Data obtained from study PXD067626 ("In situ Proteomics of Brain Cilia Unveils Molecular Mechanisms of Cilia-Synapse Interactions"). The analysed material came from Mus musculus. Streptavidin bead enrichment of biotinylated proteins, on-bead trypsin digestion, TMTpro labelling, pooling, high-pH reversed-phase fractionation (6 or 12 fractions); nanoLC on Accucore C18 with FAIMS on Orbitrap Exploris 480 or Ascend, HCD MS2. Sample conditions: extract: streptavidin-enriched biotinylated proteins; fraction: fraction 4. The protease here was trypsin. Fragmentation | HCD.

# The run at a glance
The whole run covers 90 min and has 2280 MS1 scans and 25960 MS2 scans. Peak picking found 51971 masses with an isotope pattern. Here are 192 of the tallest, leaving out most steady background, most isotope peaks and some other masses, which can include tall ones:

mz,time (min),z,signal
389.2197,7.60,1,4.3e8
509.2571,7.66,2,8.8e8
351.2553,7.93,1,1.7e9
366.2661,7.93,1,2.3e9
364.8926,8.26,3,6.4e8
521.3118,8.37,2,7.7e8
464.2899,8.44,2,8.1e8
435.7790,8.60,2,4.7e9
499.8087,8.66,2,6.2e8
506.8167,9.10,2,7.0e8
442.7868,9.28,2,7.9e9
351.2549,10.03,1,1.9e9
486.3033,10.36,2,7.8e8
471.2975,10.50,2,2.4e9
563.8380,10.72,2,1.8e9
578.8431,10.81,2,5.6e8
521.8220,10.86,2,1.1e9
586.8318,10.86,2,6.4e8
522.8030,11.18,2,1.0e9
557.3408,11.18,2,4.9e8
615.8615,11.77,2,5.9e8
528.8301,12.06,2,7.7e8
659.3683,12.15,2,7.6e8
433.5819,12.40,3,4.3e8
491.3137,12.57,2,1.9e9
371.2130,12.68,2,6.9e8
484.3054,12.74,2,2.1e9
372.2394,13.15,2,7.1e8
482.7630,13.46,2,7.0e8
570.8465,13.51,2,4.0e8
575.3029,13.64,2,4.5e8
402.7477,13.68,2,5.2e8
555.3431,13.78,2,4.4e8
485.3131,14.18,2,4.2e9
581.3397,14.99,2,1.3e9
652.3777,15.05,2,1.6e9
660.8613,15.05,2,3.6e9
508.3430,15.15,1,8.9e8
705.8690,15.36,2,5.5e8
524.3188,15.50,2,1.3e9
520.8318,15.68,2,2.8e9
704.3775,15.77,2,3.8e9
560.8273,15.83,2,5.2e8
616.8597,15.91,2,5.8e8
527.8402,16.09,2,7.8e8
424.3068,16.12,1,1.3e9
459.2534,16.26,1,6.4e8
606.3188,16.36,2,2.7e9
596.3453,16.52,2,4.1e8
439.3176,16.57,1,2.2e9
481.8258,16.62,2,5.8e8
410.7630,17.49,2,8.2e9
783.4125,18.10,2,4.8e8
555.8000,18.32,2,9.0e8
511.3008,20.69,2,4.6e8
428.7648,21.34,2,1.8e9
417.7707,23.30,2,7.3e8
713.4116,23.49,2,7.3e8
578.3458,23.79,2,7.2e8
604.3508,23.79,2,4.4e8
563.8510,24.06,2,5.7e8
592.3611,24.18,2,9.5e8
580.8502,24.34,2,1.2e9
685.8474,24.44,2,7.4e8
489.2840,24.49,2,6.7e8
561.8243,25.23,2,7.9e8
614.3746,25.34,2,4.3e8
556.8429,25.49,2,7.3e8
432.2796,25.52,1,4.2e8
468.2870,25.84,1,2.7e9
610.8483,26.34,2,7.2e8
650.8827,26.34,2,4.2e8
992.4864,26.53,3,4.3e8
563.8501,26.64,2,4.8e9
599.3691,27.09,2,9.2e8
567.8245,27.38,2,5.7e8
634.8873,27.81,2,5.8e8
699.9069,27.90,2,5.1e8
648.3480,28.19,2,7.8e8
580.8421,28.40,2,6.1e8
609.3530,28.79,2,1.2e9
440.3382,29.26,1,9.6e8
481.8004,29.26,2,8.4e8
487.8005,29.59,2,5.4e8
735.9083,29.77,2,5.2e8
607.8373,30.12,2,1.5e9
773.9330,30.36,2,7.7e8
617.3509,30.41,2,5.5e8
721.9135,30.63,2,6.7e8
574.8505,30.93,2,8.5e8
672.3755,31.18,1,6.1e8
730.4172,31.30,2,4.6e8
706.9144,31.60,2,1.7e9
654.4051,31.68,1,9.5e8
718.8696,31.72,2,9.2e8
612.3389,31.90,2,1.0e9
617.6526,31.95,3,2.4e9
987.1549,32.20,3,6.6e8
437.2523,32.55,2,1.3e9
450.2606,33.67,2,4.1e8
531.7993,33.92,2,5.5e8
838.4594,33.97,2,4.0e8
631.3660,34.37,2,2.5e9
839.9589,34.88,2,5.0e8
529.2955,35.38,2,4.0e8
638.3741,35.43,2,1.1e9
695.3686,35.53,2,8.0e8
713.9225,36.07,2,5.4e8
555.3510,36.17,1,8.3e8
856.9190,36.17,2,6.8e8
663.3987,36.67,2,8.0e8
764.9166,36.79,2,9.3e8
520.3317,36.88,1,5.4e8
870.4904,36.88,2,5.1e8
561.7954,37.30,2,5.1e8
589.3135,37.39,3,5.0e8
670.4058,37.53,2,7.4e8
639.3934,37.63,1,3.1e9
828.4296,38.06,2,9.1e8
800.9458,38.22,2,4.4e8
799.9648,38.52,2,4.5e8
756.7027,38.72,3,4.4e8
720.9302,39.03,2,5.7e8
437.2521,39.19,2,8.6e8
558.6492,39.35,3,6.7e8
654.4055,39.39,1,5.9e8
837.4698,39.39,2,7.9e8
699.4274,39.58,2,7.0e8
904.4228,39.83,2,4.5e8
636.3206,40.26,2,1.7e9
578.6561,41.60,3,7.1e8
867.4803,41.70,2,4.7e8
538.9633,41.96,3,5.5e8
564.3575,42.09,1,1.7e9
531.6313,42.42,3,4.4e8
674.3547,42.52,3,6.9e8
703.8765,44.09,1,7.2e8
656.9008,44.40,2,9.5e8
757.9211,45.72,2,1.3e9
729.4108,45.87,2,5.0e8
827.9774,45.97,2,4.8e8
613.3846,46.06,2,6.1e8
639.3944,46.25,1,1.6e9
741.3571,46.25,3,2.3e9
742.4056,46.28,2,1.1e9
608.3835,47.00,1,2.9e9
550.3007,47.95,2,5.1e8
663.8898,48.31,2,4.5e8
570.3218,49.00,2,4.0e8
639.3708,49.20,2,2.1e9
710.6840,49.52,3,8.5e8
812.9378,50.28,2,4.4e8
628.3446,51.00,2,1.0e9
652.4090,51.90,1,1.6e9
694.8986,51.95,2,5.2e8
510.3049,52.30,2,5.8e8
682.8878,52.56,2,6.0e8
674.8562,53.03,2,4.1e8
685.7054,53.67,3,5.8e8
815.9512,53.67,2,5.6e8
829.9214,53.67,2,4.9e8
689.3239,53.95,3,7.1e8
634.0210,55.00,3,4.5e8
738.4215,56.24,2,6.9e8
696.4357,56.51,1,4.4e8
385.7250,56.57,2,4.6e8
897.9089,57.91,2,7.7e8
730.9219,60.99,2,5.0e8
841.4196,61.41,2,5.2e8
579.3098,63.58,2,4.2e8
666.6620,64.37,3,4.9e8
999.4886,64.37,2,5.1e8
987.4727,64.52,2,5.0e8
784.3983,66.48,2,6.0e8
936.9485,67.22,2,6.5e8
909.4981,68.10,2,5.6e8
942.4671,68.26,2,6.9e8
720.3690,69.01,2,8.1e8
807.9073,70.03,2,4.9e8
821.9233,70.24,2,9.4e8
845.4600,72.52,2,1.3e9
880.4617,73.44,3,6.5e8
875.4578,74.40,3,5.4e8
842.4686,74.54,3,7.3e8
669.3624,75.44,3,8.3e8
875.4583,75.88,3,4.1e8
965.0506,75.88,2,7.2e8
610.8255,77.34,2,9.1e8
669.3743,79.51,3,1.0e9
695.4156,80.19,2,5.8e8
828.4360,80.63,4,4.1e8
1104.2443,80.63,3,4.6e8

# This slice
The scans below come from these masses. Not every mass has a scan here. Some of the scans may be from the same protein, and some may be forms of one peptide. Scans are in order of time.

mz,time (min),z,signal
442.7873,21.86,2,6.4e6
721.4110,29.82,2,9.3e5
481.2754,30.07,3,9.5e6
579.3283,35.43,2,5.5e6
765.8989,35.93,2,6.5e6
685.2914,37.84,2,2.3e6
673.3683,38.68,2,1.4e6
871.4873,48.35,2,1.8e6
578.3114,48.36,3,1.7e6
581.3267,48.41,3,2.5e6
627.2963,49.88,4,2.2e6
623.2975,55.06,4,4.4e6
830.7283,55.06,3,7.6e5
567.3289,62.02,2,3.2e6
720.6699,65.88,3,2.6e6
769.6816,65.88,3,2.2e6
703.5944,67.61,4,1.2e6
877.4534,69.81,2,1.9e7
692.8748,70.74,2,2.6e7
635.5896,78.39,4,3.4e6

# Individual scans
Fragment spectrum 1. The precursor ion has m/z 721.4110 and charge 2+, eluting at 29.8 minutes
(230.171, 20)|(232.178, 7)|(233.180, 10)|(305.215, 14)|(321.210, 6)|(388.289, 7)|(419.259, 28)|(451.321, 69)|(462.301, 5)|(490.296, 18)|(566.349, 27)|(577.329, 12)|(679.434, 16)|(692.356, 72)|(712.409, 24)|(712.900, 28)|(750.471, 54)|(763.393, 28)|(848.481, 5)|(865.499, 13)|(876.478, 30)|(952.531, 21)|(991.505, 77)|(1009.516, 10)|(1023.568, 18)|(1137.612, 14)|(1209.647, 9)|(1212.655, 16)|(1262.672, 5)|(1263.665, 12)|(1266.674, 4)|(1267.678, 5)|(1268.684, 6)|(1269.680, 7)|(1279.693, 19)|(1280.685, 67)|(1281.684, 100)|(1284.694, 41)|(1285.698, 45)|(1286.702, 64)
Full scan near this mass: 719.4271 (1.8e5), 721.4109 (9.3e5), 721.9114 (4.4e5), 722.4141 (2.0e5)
Likeliest peptide: [+304.2071]-NASDALDK[+304.2071] (0.99)
Source protein: Heat shock protein HSP 90-beta (Hsp90ab1, P11499) (or a close relative)
Assigned peaks: 991.51 [b7], 692.36 [b4], 451.32 [y1], 750.47 [y4], 876.48 [b6], 419.26 [b1], 763.39 [b5], 712.90 [precursor-NH3 2+], 566.35 [y2], 712.41 [precursor-H2O 2+], 952.53 [y6], 1023.57 [y7], 490.30 [b2], 679.43 [y3], 305.22 [tag ion], 865.50 [y5], 577.33 [b3], 462.30 [a2], 848.48 [a6]

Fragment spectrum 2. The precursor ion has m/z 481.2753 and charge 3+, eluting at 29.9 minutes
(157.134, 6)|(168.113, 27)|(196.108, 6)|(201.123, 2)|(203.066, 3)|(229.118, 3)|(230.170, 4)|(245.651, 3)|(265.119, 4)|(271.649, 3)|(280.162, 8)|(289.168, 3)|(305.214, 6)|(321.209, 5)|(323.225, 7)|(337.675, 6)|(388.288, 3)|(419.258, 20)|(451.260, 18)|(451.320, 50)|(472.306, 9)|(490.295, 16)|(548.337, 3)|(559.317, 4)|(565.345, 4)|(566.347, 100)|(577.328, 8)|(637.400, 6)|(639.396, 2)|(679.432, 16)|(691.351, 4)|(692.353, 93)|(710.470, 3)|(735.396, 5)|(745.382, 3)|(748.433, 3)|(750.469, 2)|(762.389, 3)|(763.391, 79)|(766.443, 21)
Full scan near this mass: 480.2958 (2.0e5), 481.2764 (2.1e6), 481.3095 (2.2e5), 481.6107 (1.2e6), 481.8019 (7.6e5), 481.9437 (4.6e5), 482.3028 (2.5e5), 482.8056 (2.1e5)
Same neutral mass as scan 1, at another charge and at about the same time. Shared peaks include that scan's b2, b3, b4, b5, y1, y2, y3 and y4.
Likeliest peptide: [+304.2071]-NASDALDK[+304.2071] (0.99)
Source protein: Heat shock protein HSP 90-beta (Hsp90ab1, P11499) (or a close relative)
Assigned peaks: 566.35 [y2], 692.35 [b4], 763.39 [b5], 451.32 [y1], 419.26 [b1], 490.30 [b2], 679.43 [y3], 577.33 [b3], 305.21 [tag ion], 735.40 [a5], 559.32 [b3-H2O], 548.34 [y2-H2O], 229.12 [int(LD)], 745.38 [b5-H2O], 203.07 [int(SD)], 289.17 [y5 3+], 201.12 [int(LD-CO)], 750.47 [y4]

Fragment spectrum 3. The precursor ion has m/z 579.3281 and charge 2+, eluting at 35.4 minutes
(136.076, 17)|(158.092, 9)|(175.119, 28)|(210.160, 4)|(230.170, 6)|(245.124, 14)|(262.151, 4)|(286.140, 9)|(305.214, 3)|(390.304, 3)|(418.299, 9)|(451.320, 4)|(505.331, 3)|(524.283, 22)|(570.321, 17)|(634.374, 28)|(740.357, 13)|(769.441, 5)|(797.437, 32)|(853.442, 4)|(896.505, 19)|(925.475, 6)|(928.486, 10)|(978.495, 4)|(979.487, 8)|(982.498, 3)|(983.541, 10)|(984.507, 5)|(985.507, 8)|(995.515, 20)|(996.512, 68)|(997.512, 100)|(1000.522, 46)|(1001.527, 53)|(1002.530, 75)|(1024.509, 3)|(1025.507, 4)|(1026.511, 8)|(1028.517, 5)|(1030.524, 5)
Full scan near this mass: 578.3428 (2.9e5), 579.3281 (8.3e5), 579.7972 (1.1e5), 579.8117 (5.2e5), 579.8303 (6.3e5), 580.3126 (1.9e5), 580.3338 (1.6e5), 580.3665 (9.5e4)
Likeliest peptide: [+304.2071]-LSEYVSR (0.99)
Source protein: Heat shock protein HSP 90-beta (Hsp90ab1, P11499)
Assigned peaks: 797.44 [b4], 634.37 [b3], 175.12 [y1], 524.28 [y4], 896.51 [b5], 570.32 [precursor-H2O 2+], 136.08 [imm(Y)], 245.12 [y2-NH3], 740.36 [y6], 983.54 [b6], 158.09 [y1-NH3], 418.30 [b1], 769.44 [a4], 262.15 [y2], 305.21 [tag ion], 505.33 [b2], 390.30 [a1]

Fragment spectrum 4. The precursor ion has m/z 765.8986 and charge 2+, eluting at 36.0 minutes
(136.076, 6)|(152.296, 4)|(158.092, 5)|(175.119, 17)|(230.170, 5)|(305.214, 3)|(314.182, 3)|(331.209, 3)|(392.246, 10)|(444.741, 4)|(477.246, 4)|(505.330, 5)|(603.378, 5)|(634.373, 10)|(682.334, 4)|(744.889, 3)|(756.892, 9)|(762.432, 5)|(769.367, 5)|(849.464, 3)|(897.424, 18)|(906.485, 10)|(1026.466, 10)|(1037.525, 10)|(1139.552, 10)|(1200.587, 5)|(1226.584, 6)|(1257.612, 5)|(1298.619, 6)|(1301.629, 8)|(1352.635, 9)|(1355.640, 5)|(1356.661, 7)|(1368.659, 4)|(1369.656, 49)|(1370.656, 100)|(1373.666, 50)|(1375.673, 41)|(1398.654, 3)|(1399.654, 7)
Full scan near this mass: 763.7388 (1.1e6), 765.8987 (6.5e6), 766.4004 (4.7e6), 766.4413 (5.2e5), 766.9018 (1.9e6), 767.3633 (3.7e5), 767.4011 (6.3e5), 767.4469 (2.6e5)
Likeliest peptide: [+304.2071]-SIEQSGMYGVR (0.99)
Source protein: Protein CEBPZOS (Cebpzos, Q8BTE5)
Assigned peaks: 897.42 [y8], 175.12 [y1], 1037.53 [b7], 906.49 [b6], 392.25 [b1], 1026.47 [y9], 634.37 [b3], 1139.55 [y10], 756.89 [precursor-H2O 2+], 136.08 [imm(Y)], 1257.61 [b9], 762.43 [b4], 1200.59 [b8], 505.33 [b2], 769.37 [y7], 158.09 [y1-NH3], 477.25 [y4-NH3], 682.33 [y6], 314.18 [y3-NH3], 849.46 [b5], 305.21 [tag ion], 331.21 [y3]

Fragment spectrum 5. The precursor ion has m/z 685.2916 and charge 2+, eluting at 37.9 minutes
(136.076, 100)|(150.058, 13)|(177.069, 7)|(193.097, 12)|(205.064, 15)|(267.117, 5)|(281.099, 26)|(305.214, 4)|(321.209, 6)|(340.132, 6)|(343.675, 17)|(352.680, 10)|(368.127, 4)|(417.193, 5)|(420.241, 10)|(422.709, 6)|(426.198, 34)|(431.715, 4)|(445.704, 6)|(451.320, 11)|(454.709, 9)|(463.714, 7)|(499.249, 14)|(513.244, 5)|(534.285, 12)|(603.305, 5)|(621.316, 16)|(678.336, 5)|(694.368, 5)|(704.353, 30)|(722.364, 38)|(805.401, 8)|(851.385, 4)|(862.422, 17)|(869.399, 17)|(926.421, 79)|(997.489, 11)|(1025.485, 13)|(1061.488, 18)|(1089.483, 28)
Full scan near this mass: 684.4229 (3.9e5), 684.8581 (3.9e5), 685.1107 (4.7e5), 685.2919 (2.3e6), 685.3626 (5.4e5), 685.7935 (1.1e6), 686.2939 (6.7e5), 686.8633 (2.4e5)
Likeliest peptide: [+304.2071]-DNSTM[+15.9949]GYMM (0.99)
Source protein: Heat shock protein HSP 90-beta (Hsp90ab1, P11499)
Assigned peaks: 136.08 [imm(Y)], 926.42 [b6], 722.36 [b4], 704.35 [b4-H2O], 1089.48 [b7], 281.10 [y2], 1061.49 [a7], 862.42 [b6-CH4SO], 869.40 [b5], 621.32 [b3], 205.06 [int(M[+15.9949]G)], 1025.49 [b7-CH4SO], 150.06 [y1], 534.29 [b2], 420.24 [b1], 805.40 [b5-CH4SO], 177.07 [int(M[+15.9949]G-CO)], 694.37 [a4], 603.31 [b3-H2O], 368.13 [int(M[+15.9949]GY)], 851.39 [b5-H2O], 305.21 [tag ion]

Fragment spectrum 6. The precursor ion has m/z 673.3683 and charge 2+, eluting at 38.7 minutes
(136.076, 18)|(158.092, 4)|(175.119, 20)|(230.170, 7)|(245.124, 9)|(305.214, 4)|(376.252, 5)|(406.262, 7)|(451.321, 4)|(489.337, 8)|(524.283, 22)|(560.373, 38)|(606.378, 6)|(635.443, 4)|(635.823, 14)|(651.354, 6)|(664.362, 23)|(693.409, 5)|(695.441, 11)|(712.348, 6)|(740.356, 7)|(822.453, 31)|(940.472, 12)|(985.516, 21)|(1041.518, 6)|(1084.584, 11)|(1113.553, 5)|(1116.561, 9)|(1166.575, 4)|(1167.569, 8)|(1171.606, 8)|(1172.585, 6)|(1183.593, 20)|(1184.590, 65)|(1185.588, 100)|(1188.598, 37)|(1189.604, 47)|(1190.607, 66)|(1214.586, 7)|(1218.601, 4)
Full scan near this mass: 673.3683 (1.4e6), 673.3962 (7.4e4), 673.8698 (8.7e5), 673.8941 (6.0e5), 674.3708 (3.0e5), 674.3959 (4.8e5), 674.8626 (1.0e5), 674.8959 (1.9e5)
Against scan 3, the neutral mass is about 188.08 Da heavier. The peaks in common include that scan's y1, y4 and y6. Moved by the same mass: that scan's b1 to 606.38 (b3 here), b2 to 693.41 (b4 here), b3 to 822.45 (b5 here), b4 to 985.52 (b6 here), b5 to 1084.58 (b7 here).
Likeliest peptide: [+304.2071]-TSLSEYVSR (0.99)
Source protein: Heat shock protein HSP 90-beta (Hsp90ab1, P11499)
Assigned peaks: 822.45 [b5], 664.36 [precursor-H2O 2+], 524.28 [y4], 985.52 [b6], 175.12 [y1], 136.08 [imm(Y)], 940.47 [y8], 1084.58 [b7], 245.12 [y2-NH3], 1171.61 [b8], 406.26 [b1], 740.36 [y6], 606.38 [b3], 693.41 [b4], 305.21 [tag ion], 158.09 [y1-NH3]

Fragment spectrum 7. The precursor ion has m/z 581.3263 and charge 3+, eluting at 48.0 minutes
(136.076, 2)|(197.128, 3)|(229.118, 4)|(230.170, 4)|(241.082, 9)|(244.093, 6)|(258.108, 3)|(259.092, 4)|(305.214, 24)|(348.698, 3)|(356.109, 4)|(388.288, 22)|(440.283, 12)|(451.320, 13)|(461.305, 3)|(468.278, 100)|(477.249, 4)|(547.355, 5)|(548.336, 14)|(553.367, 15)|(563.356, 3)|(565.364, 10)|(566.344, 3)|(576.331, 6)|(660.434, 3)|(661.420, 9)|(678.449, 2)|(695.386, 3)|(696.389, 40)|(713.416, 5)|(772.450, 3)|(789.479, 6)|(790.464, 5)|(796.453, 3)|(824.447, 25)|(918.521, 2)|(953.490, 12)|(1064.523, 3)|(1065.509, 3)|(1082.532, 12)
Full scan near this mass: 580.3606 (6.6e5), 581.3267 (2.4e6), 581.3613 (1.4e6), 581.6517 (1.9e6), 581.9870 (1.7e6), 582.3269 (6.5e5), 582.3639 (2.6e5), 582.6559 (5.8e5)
Likeliest peptide: [+304.2071]-YIDQEE[-18.0106]LNK[+304.2071] (0.90)
Source protein: Heat shock protein HSP 90-beta (Hsp90ab1, P11499) (or a close relative)
Assigned peaks: 468.28 [b1], 696.39 [b3], 824.45 [b4], 305.21 [tag ion], 553.37 [a2], 548.34 [y2-NH3], 451.32 [y1], 953.49 [b5], 440.28 [a1], 565.36 [y2], 661.42 [y3-NH3], 241.08 [int(EE[-18.0106])], 789.48 [y4], 244.09 [int(DQ)], 547.36 [y2-H2O], 229.12 [int(ID)], 258.11 [int(QE)], 563.36 [b2-H2O], 1064.52 [b6], 772.45 [y4-NH3], 796.45 [a4], 660.43 [y3-H2O], 136.08 [imm(Y)], 918.52 [y5], 678.45 [y3]

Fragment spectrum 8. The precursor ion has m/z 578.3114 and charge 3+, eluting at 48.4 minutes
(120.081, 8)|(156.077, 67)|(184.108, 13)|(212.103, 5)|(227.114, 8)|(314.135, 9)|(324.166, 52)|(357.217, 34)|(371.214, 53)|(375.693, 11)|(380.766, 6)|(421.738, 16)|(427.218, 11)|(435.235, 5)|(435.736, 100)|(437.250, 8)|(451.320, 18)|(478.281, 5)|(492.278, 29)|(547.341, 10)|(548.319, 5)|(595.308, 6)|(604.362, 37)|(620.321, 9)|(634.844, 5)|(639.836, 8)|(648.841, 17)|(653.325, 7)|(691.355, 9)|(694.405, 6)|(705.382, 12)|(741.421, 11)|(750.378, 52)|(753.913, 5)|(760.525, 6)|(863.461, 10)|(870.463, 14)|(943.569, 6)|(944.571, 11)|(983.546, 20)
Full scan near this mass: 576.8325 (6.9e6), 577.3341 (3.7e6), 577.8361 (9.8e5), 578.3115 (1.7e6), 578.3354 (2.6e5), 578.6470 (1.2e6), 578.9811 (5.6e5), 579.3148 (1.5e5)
Likeliest peptide: [+304.2071]-LEGHELPSELPAH (0.99)
Source protein: EH domain-containing protein 3 (Ehd3, Q9QXY6)
Assigned peaks: 435.74 [b5 2+], 156.08 [y1], 371.21 [b4 2+], 750.38 [y7], 324.17 [y3], 604.36 [b3], 492.28 [b6 2+], 983.55 [b6], 648.84 [b9 2+], 870.46 [b5], 705.38 [b10 2+], 741.42 [b4], 427.22 [int(ELPS)], 375.69 [y7 2+], 547.34 [b2], 863.46 [y8], 314.14 [int(PSE)], 639.84 [b9-H2O 2+], 227.11 [y2], 437.25 [y4], 653.33 [y6], 595.31 [int(PSELPA)], 753.91 [b11 2+]

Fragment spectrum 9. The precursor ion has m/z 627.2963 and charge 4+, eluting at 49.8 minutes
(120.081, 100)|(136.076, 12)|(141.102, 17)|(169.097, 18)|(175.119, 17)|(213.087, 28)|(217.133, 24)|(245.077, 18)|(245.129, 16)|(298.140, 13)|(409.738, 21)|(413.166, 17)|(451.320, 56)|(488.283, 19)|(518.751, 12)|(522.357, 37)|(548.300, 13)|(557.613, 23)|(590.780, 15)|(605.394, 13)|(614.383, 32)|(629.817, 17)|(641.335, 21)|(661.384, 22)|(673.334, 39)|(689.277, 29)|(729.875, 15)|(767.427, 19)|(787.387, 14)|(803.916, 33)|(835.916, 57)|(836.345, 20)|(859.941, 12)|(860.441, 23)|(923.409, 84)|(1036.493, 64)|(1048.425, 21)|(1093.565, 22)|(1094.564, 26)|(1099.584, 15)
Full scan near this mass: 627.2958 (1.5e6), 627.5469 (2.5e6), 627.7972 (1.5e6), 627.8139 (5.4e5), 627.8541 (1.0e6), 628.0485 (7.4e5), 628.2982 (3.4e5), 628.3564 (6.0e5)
Likeliest peptide: FPAEDEFPDLSSHNNHM[+15.9949]AK[+304.2071] (0.95)
Source protein: Creatine kinase B-type (Ckb, Q04447)
Assigned peaks: 120.08 [imm(F)], 835.92 [y12 2+], 451.32 [y1], 673.33 [y9 2+], 522.36 [y2], 803.92 [y12-CH4SO 2+], 689.28 [b6], 213.09 [int(PD)], 217.13 [a2], 557.61 [y12 3+], 1048.43 [b9], 641.34 [y9-CH4SO 2+], 836.35 [b7], 169.10 [int(PA)], 245.08 [int(ED)], 141.10 [int(PA-CO)], 413.17 [int(PAED)], 629.82 [y8 2+], 245.13 [b2], 729.88 [y10 2+], 787.39 [y11 2+], 298.14 [int(PAE)], 605.39 [y3-CH4SO]

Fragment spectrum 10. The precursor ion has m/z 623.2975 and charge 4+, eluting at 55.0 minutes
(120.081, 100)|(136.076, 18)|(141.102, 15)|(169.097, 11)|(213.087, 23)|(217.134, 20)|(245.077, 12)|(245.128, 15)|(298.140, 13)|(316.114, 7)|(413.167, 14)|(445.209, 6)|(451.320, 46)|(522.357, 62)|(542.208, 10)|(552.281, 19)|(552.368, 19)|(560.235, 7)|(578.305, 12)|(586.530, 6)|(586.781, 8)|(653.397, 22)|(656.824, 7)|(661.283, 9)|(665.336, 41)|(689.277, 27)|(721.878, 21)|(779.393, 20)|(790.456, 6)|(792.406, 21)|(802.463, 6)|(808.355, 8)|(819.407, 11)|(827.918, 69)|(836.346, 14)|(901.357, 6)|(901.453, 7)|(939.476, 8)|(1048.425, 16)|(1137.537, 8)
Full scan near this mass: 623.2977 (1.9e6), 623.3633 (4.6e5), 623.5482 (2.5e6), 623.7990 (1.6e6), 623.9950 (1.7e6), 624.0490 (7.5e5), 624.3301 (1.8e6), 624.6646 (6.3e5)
Against scan 9, this peptide measures about 16.00 Da lighter. Shared peaks include scan 9's b2, b6, b7, b9, y1 and y2. Moved by the same mass, divided by the ion's charge: scan 9's y9 2+ to 665.34, y10 2+ to 721.88, y11 2+ to 779.39, y12 2+ to 827.92, y12 3+ to 552.28.
Likeliest peptide: FPAEDEFPDLSSHNNHMAK[+304.2071] (0.98)
Source protein: Creatine kinase B-type (Ckb, Q04447)
Assigned peaks: 120.08 [imm(F)], 827.92 [y12 2+], 522.36 [y2], 451.32 [y1], 665.34 [y9 2+], 689.28 [b6], 213.09 [int(PD)], 653.40 [y3], 721.88 [y10 2+], 217.13 [a2], 779.39 [y11 2+], 552.28 [y12 3+], 1048.43 [b9], 245.13 [b2], 141.10 [int(PA-CO)], 413.17 [int(PAED)], 836.35 [b7], 298.14 [int(PAE)], 578.31 [y7 2+], 245.08 [int(ED)], 169.10 [int(PA)], 819.41 [y12-NH3 2+], 542.21 [int(PAEDE)], 661.28 [a6], 586.78 [y18 4+ M+1], 808.36 [a7], 560.24 [b5], 656.82 [y9-NH3 2+], 316.11 [int(AED)], 901.45 [y13 2+], 790.46 [y4], 586.53 [y18 4+], 445.21 [b4]

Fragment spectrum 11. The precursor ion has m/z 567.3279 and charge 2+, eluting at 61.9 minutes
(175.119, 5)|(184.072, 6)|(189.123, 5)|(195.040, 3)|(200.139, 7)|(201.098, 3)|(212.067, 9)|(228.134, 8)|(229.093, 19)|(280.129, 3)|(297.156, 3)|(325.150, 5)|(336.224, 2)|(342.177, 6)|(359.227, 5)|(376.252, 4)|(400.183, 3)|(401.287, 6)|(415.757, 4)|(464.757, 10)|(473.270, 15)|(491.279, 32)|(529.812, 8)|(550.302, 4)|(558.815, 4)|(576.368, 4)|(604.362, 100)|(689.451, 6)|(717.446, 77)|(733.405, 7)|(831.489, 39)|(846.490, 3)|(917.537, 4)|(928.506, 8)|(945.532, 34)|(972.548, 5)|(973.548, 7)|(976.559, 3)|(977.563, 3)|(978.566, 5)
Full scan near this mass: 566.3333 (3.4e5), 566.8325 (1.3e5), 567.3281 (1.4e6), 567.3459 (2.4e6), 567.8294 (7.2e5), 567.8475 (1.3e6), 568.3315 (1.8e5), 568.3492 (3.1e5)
Likeliest peptide: [+304.2071]-ADLINNLG (0.99)
Source protein: Heat shock protein HSP 90-beta (Hsp90ab1, P11499) (or a close relative)
Assigned peaks: 604.36 [b3], 717.45 [b4], 831.49 [b5], 945.53 [b6], 491.28 [b2], 229.09 [int(NN)], 473.27 [b2-H2O], 928.51 [b6-NH3], 228.13 [int(IN)], 200.14 [int(IN-CO)], 689.45 [a4], 342.18 [int(INN)], 189.12 [y2], 558.82 [precursor-NH3 2+], 917.54 [a6], 376.25 [b1], 576.37 [a3], 201.10 [int(NN-CO)], 400.18 [y4-NH3]

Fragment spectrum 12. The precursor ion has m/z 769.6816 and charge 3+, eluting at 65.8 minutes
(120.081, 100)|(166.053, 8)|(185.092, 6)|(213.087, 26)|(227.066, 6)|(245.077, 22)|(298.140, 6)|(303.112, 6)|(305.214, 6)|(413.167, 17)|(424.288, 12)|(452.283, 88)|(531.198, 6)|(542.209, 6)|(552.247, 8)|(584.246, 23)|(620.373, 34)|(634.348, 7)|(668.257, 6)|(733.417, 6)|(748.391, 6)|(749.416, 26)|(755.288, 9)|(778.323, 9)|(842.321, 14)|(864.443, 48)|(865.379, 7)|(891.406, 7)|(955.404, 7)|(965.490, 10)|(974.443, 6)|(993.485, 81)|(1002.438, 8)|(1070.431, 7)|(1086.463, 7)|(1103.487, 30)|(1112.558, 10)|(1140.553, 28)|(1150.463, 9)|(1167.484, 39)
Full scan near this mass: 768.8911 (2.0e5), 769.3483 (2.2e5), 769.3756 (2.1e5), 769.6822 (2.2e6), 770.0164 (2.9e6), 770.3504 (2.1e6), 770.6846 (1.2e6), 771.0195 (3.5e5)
Likeliest peptide: [+304.2071]-FPAEDEFPDLSSHNNHM[+15.9949] (0.99)
Source protein: Creatine kinase B-type (Ckb, Q04447)
Assigned peaks: 120.08 [imm(F)], 452.28 [b1], 993.49 [b6], 864.44 [b5], 1167.48 [y10], 620.37 [b3], 1103.49 [y10-CH4SO], 1140.55 [b7], 749.42 [b4], 213.09 [int(PD)], 584.25 [y10 2+], 245.08 [int(ED)], 413.17 [int(PAED)], 842.32 [y7], 424.29 [a1], 1112.56 [a7], 965.49 [a6], 778.32 [y7-CH4SO], 755.29 [y6], 1150.46 [y10-NH3], 552.25 [y10-CH4SO 2+], 166.05 [y1], 955.40 [y8], 891.41 [y8-CH4SO], 1070.43 [y9], 303.11 [y2], 298.14 [int(PAE)], 668.26 [y5], 227.07 [int(ED-H2O)], 542.21 [int(PAEDE)], 531.20 [y4], 185.09 [int(PD-CO)], 305.21 [tag ion]

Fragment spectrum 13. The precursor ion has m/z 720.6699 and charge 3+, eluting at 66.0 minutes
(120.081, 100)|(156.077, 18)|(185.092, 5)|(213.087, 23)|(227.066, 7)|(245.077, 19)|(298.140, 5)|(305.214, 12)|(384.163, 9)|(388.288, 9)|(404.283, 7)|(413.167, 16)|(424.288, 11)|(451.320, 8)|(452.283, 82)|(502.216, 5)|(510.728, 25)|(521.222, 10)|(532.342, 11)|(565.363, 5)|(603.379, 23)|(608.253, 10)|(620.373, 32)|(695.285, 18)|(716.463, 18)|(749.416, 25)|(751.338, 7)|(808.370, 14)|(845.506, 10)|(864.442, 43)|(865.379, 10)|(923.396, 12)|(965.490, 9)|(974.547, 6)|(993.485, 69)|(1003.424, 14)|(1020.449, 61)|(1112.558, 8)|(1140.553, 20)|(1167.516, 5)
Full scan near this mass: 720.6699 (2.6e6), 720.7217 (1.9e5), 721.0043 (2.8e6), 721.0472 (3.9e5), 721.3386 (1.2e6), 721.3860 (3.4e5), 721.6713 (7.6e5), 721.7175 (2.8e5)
Compared with scan 12, the neutral mass is about 147.04 Da lighter. The two peak together, so the shorter may have broken off the longer in the ion source. Shared peaks include scan 12's b1, b3, b4, b5, b6 and b7. Moved by the same mass: scan 12's y2 to 156.08 (y1 here), y4 to 384.16 (y3 here), y5 to 521.22 (y4 here), y6 to 608.25 (y5 here), y7 to 695.29 (y6 here).
Likeliest peptide: [+304.2071]-FPAEDEFPDLSSHNNH (0.99)
Source protein: Creatine kinase B-type (Ckb, Q04447)
Assigned peaks: 120.08 [imm(F)], 452.28 [b1], 993.49 [b6], 1020.45 [y9], 864.44 [b5], 620.37 [b3], 510.73 [y9 2+], 749.42 [b4], 213.09 [int(PD)], 1140.55 [b7], 245.08 [int(ED)], 695.29 [y6], 156.08 [y1], 413.17 [int(PAED)], 1003.42 [y9-NH3], 808.37 [y7], 305.21 [tag ion], 923.40 [y8], 424.29 [a1], 608.25 [y5], 521.22 [y4], 384.16 [y3], 965.49 [a6], 1112.56 [a7], 227.07 [int(ED-H2O)], 298.14 [int(PAE)], 185.09 [int(PD-CO)], 502.22 [y9-NH3 2+], 1167.52 [y10]

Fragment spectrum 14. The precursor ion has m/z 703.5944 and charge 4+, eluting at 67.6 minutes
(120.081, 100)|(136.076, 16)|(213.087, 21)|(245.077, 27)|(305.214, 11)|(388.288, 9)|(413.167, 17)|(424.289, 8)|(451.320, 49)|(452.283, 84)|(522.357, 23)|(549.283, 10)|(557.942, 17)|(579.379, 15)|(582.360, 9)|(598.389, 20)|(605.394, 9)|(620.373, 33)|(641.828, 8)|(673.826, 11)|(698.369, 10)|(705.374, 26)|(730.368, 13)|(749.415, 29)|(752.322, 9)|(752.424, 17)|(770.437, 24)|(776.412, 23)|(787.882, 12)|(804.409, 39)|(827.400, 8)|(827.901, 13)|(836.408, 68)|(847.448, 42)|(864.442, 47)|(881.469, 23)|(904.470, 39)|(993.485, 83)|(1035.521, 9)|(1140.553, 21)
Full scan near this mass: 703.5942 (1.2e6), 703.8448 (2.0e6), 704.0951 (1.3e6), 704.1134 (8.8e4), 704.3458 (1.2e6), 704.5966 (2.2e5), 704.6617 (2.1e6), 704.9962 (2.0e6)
Relative to scan 12, the neutral mass is about 504.33 Da heavier. The peaks in common include scan 12's b1, b3, b4, b5, b6 and b7. Shifted by that mass, divided by the ion's charge: scan 12's y4 to 1035.52 (y6 here), y10 2+ to 836.41 (y12 2+ here).
Likeliest peptide: [+304.2071]-FPAEDEFPDLSSHN[+0.9840]NHM[+15.9949]AK[+304.2071] (0.55); or [+304.2071]-FPAEDEFPDLSSHNN[+0.9840]HM[+15.9949]AK[+304.2071] (0.40)
The site of the modification is ambiguous.
Source protein: Creatine kinase B-type (Ckb, Q04447)
Assigned peaks (best match): 120.08 [imm(F)], 452.28 [b1], 993.49 [b6], 836.41 [y12 2+], 451.32 [y1], 864.44 [b5], 804.41 [y12-CH4SO 2+], 620.37 [b3], 749.42 [b4], 245.08 [int(ED)], 522.36 [y2], 1140.55 [b7], 213.09 [int(PD)], 557.94 [y12 3+], 413.17 [int(PAED)], 827.90 [y12-NH3 2+], 730.37 [y10 2+], 787.88 [y11 2+], 673.83 [y9 2+], 305.21 [tag ion], 698.37 [y10-CH4SO 2+], 605.39 [y3-CH4SO], 1035.52 [y6], 827.40 [y12-H2O 2+], 424.29 [a1], 641.83 [y9-CH4SO 2+]

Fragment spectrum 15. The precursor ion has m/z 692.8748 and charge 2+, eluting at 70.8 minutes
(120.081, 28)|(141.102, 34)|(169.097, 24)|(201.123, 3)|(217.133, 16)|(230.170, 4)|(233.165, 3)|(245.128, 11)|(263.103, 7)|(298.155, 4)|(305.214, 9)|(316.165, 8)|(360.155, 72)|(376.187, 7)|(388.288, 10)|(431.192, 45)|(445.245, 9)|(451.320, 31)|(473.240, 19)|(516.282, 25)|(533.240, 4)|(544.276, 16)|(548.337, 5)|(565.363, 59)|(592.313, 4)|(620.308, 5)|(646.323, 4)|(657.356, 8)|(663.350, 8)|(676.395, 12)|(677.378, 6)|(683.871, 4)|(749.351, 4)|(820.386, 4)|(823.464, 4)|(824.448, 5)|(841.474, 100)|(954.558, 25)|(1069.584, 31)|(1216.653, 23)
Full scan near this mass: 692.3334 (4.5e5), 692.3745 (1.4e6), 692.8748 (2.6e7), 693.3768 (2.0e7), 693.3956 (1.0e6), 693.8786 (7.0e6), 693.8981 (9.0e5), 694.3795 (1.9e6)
Likeliest peptide: APFDLFENK[+304.2071] (0.99)
Source protein: Heat shock protein HSP 90-beta (Hsp90ab1, P11499)
Assigned peaks: 841.47 [y4], 360.16 [int(PFD)], 565.36 [y2], 431.19 [b4], 141.10 [a2], 451.32 [y1], 1069.58 [y6], 120.08 [imm(F)], 954.56 [y5], 516.28 [a5], 169.10 [b2], 1216.65 [y7], 473.24 [int(PFDL)], 217.13 [int(PF-CO)], 544.28 [b5], 676.40 [y3-H2O], 245.13 [int(PF)], 305.21 [tag ion], 316.17 [b3], 657.36 [y8 2+], 376.19 [int(FDL)], 263.10 [int(FD)], 677.38 [y3-NH3], 824.45 [y4-NH3], 620.31 [int(PFDLF)], 548.34 [y2-NH3], 820.39 [b7], 298.16 [b3-H2O], 683.87 [precursor-H2O 2+], 749.35 [int(PFDLFE)], 823.46 [y4-H2O]

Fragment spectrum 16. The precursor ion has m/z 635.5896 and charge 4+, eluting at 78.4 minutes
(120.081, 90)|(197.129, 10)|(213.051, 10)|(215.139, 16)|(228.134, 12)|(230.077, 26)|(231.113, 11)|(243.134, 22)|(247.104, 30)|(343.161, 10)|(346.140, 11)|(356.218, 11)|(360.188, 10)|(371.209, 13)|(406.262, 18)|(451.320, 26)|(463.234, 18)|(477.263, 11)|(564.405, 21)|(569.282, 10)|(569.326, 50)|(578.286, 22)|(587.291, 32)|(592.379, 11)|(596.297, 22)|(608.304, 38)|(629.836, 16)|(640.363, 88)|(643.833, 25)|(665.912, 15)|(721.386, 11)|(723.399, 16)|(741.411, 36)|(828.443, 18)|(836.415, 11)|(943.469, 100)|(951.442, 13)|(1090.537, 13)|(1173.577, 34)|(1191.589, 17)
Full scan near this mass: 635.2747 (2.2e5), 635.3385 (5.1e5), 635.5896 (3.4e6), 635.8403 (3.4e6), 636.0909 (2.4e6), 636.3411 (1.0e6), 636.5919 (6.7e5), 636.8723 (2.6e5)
Likeliest peptide: [+304.2071]-DGMLDDEEFALANHLIK[+304.2071] (0.99)
Source protein: EH domain-containing protein 3 (Ehd3, Q9QXY6)
Assigned peaks: 120.08 [imm(F)], 608.30 [b3], 451.32 [y1], 564.41 [y2], 665.91 [y9 2+], 951.44 [b6], 592.38 [y8 2+], 477.26 [b2], 721.39 [b4], 836.42 [b5]

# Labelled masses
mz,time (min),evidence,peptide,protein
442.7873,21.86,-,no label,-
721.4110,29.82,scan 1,[+304.2071]-NASDALDK[+304.2071],Hsp90ab1 (or a close relative)
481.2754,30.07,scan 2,[+304.2071]-NASDALDK[+304.2071],Hsp90ab1 (or a close relative)
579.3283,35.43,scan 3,[+304.2071]-LSEYVSR,Hsp90ab1
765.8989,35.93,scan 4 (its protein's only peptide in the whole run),[+304.2071]-SIEQSGMYGVR,Cebpzos (rests on one peptide)
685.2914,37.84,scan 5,[+304.2071]-DNSTM[+15.9949]GYMM,Hsp90ab1
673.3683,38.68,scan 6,[+304.2071]-TSLSEYVSR,Hsp90ab1
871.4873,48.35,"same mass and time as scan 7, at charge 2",[+304.2071]-YIDQEE[-18.0106]LNK[+304.2071],Hsp90ab1 (or a close relative)
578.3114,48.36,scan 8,[+304.2071]-LEGHELPSELPAH,Ehd3
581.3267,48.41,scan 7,[+304.2071]-YIDQEE[-18.0106]LNK[+304.2071],Hsp90ab1 (or a close relative)
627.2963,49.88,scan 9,FPAEDEFPDLSSHNNHM[+15.9949]AK[+304.2071],Ckb
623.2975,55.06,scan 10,FPAEDEFPDLSSHNNHMAK[+304.2071],Ckb
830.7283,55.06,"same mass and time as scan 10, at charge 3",FPAEDEFPDLSSHNNHMAK[+304.2071],Ckb
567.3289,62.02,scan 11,[+304.2071]-ADLINNLG,Hsp90ab1 (or a close relative)
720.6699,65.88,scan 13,[+304.2071]-FPAEDEFPDLSSHNNH,Ckb
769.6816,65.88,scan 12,[+304.2071]-FPAEDEFPDLSSHNNHM[+15.9949],Ckb
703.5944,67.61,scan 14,[+304.2071]-FPAEDEFPDLSSHN[+0.9840]NHM[+15.9949]AK[+304.2071] (site uncertain),Ckb
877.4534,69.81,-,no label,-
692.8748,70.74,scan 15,APFDLFENK[+304.2071],Hsp90ab1
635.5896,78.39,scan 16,[+304.2071]-DGMLDDEEFALANHLIK[+304.2071],Ehd3

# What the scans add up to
- Scans 1, 2, 3, 5, 6, 7, 11 and 15: 7 peptides of Heat shock protein HSP 90-beta (Hsp90ab1, P11499). These scans cover residues 46-53, 96-103, 276-284, 339-347, 467-475 and 613-621 of its 724 residues. 3 of the peptides could also come from a close relative.
- Scans 8 and 16: 2 peptides of EH domain-containing protein 3 (Ehd3, Q9QXY6). These scans cover residues 493-509 and 512-524 of its 535 residues.
- Scans 9, 10, 12, 13 and 14: 3 peptides of Creatine kinase B-type (Ckb, Q04447). These scans cover residues 14-32 of its 381 residues.